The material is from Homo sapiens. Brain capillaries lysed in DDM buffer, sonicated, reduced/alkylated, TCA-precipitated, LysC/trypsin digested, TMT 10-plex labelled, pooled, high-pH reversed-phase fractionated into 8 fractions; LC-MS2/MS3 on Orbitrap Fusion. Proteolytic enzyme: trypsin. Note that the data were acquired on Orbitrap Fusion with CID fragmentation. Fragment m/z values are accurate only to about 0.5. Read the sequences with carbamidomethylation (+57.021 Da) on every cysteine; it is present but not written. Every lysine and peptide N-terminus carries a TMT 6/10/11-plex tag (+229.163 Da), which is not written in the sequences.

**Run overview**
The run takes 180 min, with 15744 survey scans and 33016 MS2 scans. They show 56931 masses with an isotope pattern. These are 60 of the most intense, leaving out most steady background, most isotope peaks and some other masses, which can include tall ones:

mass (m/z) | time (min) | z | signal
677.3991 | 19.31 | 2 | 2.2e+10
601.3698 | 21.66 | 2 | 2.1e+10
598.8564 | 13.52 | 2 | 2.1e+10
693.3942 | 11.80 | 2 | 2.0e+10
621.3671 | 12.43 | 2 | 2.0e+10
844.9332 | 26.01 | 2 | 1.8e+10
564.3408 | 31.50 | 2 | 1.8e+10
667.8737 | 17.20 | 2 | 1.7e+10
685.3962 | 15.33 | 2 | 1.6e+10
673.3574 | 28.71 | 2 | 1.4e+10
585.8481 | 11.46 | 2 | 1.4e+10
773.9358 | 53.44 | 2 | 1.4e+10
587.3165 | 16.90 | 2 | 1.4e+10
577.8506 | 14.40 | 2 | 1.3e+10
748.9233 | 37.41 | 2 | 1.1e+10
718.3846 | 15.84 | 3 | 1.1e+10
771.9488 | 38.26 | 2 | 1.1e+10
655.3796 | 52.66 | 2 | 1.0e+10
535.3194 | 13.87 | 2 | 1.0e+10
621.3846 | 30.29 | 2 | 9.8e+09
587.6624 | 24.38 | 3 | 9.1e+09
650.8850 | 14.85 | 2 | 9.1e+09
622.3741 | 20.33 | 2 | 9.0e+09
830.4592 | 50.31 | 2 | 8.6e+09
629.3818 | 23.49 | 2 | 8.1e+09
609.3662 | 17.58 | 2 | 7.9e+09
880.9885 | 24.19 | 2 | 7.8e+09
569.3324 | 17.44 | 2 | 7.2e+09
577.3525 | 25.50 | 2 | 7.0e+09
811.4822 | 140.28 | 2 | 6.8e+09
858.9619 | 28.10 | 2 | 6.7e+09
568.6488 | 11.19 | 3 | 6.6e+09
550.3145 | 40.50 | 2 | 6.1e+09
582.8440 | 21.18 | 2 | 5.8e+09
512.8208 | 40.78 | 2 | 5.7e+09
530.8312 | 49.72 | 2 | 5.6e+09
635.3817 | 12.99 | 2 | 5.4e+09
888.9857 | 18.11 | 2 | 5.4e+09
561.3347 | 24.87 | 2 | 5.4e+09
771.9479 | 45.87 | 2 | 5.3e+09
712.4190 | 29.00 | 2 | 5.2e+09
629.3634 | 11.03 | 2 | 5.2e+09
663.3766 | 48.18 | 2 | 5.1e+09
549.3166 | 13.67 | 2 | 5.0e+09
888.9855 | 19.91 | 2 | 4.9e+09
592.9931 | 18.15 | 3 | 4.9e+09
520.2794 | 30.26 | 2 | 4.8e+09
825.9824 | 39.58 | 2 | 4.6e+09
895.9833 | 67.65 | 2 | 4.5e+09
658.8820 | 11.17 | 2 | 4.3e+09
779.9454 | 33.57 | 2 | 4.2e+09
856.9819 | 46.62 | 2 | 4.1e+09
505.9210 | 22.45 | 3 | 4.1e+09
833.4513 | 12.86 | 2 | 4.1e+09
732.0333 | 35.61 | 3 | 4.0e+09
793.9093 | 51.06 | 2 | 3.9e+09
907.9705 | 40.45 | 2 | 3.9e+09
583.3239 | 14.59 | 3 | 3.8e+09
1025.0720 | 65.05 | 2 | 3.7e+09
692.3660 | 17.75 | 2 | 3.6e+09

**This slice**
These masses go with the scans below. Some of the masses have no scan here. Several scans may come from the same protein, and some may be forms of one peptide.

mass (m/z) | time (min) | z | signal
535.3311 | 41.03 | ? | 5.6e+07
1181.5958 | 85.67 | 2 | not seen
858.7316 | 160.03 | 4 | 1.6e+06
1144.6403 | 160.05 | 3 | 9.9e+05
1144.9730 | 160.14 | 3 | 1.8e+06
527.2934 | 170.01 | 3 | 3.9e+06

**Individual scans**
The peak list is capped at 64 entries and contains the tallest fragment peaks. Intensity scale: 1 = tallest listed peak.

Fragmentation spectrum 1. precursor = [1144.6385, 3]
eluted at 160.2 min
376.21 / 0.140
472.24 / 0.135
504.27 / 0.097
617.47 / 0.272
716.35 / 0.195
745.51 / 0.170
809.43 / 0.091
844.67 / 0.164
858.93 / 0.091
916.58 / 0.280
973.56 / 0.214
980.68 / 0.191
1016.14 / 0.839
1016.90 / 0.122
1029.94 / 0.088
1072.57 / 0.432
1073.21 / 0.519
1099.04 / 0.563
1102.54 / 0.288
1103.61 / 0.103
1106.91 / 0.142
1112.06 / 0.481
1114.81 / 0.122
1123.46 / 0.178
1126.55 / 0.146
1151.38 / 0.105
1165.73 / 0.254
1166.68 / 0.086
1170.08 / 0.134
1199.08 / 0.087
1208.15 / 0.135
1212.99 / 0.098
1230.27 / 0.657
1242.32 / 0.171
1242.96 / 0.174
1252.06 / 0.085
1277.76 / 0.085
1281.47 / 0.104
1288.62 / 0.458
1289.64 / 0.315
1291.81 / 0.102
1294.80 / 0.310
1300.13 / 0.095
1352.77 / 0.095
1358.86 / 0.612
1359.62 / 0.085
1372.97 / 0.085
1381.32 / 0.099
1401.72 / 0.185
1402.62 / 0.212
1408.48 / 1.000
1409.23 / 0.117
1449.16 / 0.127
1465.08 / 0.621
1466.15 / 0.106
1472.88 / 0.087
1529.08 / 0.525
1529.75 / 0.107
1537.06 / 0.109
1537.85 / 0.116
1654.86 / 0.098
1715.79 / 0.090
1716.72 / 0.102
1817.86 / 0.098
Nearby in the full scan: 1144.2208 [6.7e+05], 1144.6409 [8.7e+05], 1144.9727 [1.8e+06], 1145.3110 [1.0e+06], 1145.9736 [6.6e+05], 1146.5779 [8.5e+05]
Top hit: YKPVVLTDDQVDQALWEEQVLQK
Posterior probability: 0.99
Runners-up: n/a
Peak labels: y1 376.21, y2 504.27, y3 617.47, y4 716.35, b9²⁺ 745.51, b10²⁺ 809.43, b11²⁺ or y12²⁺ 858.93, b12²⁺ 916.58, y6 973.56, b13²⁺ 980.68, b14²⁺ 1016.14, y15²⁺ 1029.94, b15²⁺ 1072.57, y7 1102.54, y7 iso1 1103.61, b16²⁺ 1165.73, b17²⁺ 1230.27, y8 1288.62, y8 iso1 1289.64, b18²⁺ 1294.80, b19²⁺ 1358.86, y9 1401.72, b20²⁺ 1408.48, b21²⁺ 1465.08, y10 1472.88, b22²⁺ 1529.08, y12 1715.79, y12 iso1 1716.72

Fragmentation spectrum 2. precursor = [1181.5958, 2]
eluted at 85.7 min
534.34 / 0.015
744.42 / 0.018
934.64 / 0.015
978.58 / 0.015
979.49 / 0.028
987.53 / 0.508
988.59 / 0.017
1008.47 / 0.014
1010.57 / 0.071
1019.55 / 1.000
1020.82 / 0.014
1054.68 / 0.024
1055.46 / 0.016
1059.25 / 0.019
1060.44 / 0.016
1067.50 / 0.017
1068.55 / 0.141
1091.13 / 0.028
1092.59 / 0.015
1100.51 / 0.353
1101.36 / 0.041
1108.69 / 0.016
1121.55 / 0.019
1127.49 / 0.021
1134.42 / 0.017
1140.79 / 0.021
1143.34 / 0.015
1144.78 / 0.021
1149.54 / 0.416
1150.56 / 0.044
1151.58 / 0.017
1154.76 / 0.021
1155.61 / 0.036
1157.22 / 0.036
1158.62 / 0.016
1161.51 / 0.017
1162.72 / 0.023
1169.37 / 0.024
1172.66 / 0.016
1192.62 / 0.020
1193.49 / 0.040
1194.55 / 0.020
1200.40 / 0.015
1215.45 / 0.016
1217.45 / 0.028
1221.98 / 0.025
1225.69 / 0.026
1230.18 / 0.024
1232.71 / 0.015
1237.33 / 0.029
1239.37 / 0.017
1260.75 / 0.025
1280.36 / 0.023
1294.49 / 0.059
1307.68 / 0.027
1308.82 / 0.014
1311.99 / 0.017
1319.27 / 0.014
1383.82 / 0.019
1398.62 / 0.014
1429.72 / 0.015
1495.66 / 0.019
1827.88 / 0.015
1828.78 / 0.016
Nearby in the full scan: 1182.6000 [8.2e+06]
Top hit: not identified

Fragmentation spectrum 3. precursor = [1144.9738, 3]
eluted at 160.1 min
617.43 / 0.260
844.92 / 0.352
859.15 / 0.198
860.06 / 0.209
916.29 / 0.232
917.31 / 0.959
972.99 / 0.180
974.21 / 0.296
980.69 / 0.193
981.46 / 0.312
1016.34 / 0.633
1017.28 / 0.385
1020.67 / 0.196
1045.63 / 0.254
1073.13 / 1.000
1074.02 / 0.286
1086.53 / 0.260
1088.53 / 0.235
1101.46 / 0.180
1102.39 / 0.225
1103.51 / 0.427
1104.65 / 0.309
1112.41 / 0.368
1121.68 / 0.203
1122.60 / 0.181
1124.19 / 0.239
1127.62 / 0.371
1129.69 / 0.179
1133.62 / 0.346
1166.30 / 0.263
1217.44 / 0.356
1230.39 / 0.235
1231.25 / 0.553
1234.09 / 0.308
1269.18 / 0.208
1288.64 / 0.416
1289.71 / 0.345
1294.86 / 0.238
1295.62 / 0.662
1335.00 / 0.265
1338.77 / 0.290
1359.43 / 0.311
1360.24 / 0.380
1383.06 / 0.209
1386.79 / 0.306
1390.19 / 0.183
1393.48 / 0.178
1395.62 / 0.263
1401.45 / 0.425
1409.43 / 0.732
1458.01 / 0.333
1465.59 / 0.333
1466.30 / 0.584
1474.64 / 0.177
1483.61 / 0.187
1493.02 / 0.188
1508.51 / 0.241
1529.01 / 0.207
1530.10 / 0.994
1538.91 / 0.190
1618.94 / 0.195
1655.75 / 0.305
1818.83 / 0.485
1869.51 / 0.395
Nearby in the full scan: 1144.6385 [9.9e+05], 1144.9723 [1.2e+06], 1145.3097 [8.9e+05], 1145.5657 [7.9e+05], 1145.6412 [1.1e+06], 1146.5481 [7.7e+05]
Top hit: YKPVVLTDDQVDQALWEEQVLQK with an M+1 precursor
Posterior probability: 0.40
Runners-up: YKPVVLTDDQ[Deamidated]VDQALWEEQVLQK (confidence 0.40); YKPVVLTDDQVDQ[Deamidated]ALWEEQVLQK (confidence 0.05)
Peak labels under the best match: y3 617.43, b11²⁺ 859.15, b12²⁺ 916.29, b13²⁺ 980.69, b14²⁺ 1016.34, y15-H2O²⁺ 1020.67, b5 1045.63, y7 1102.39, b17²⁺ 1230.39, y8 1288.64, y8 iso1 1289.71, b18²⁺ 1294.86, y9 1401.45, b22²⁺ 1529.01

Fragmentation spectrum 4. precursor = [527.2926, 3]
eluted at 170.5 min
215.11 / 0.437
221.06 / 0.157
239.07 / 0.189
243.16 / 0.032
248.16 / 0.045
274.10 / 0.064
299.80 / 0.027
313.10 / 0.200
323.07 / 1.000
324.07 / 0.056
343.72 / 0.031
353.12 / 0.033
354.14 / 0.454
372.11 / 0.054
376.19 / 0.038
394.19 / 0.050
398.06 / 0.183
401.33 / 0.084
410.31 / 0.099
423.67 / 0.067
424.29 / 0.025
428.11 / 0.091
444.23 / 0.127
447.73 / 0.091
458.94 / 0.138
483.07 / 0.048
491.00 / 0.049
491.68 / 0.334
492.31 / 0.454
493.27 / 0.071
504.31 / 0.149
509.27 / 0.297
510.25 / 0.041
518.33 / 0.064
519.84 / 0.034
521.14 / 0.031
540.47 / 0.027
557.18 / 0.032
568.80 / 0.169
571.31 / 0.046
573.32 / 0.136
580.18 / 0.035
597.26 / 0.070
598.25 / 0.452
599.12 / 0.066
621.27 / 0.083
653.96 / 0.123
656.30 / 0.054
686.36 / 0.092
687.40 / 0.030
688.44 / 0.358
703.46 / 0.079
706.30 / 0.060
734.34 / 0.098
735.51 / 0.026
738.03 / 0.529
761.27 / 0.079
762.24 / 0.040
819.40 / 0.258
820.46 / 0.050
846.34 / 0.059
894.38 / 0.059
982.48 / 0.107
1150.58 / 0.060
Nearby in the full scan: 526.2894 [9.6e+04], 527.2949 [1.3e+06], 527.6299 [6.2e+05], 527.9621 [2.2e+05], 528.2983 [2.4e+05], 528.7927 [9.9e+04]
Top hit: YDLLCLEGLVR
Posterior probability: 0.90
Runners-up: n/a
Peak labels: y2 274.10, y6²⁺ 343.72, y7²⁺ 423.67, y4 444.23, b5²⁺ 447.73, b6²⁺ 504.31, b7²⁺ 568.80, y5 573.32, b8²⁺ 597.26, b3 621.27, b9²⁺ 653.96, y6 686.36, y6 iso1 687.40, b10²⁺ 703.46, b4 734.34, b4 iso1 735.51, y7 846.34, b5 894.38

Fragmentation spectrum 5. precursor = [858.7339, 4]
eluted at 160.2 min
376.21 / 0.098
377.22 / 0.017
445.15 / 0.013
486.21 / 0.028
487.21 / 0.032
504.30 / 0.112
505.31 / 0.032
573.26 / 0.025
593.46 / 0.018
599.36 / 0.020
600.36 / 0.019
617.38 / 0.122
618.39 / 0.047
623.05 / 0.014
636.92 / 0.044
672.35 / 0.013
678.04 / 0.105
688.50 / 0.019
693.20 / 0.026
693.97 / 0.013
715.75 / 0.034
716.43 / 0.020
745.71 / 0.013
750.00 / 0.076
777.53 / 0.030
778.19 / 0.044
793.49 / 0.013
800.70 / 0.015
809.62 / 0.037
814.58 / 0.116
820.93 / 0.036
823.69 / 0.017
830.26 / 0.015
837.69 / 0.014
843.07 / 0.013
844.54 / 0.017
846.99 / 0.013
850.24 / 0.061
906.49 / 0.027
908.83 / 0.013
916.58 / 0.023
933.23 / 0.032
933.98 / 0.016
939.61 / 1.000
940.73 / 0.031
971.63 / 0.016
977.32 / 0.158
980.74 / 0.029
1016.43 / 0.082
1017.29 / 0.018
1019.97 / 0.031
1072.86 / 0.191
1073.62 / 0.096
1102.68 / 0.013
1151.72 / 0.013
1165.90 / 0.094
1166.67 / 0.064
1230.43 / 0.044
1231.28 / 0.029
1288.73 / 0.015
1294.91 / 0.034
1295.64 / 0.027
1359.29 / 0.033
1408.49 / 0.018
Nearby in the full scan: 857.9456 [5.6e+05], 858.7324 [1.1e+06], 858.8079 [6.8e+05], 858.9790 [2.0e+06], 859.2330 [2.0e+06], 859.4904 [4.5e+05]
Same neutral mass as scan 1, in a different charge state and at about the same time. Shared peaks include scan 1's b15²⁺, b16²⁺, b17²⁺, b18²⁺, y1, y2, y3 and y4.
Top hit: YKPVVLTDDQVDQALWEEQVLQK
Posterior probability: 0.99
Runners-up: n/a
Peak labels: y1 376.21, y1 iso1 377.22, y2-H2O 486.21, y2 504.30, y2 iso1 505.31, y3-H2O 599.36, y3 617.38, y3 iso1 618.39, y4 716.43, b10²⁺ 809.62, b12²⁺ 916.58, b13²⁺ 980.74, b14²⁺ 1016.43, b15²⁺ 1072.86, b16²⁺ 1165.90, b17²⁺ 1230.43, b18²⁺ 1294.91

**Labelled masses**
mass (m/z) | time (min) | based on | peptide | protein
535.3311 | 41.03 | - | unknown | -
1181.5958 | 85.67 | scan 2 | unknown | -
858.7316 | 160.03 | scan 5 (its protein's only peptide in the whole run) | YKPVVLTDDQVDQALWEEQVLQK | TIMM29 (rests on one peptide)
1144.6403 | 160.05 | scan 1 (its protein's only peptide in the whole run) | YKPVVLTDDQVDQALWEEQVLQK | TIMM29 (rests on one peptide)
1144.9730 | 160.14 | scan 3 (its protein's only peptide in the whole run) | YKPVVLTDDQVDQALWEEQVLQK with an M+1 precursor (modification uncertain) | TIMM29 (rests on one peptide)
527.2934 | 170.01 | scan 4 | YDLLCLEGLVR | FARSB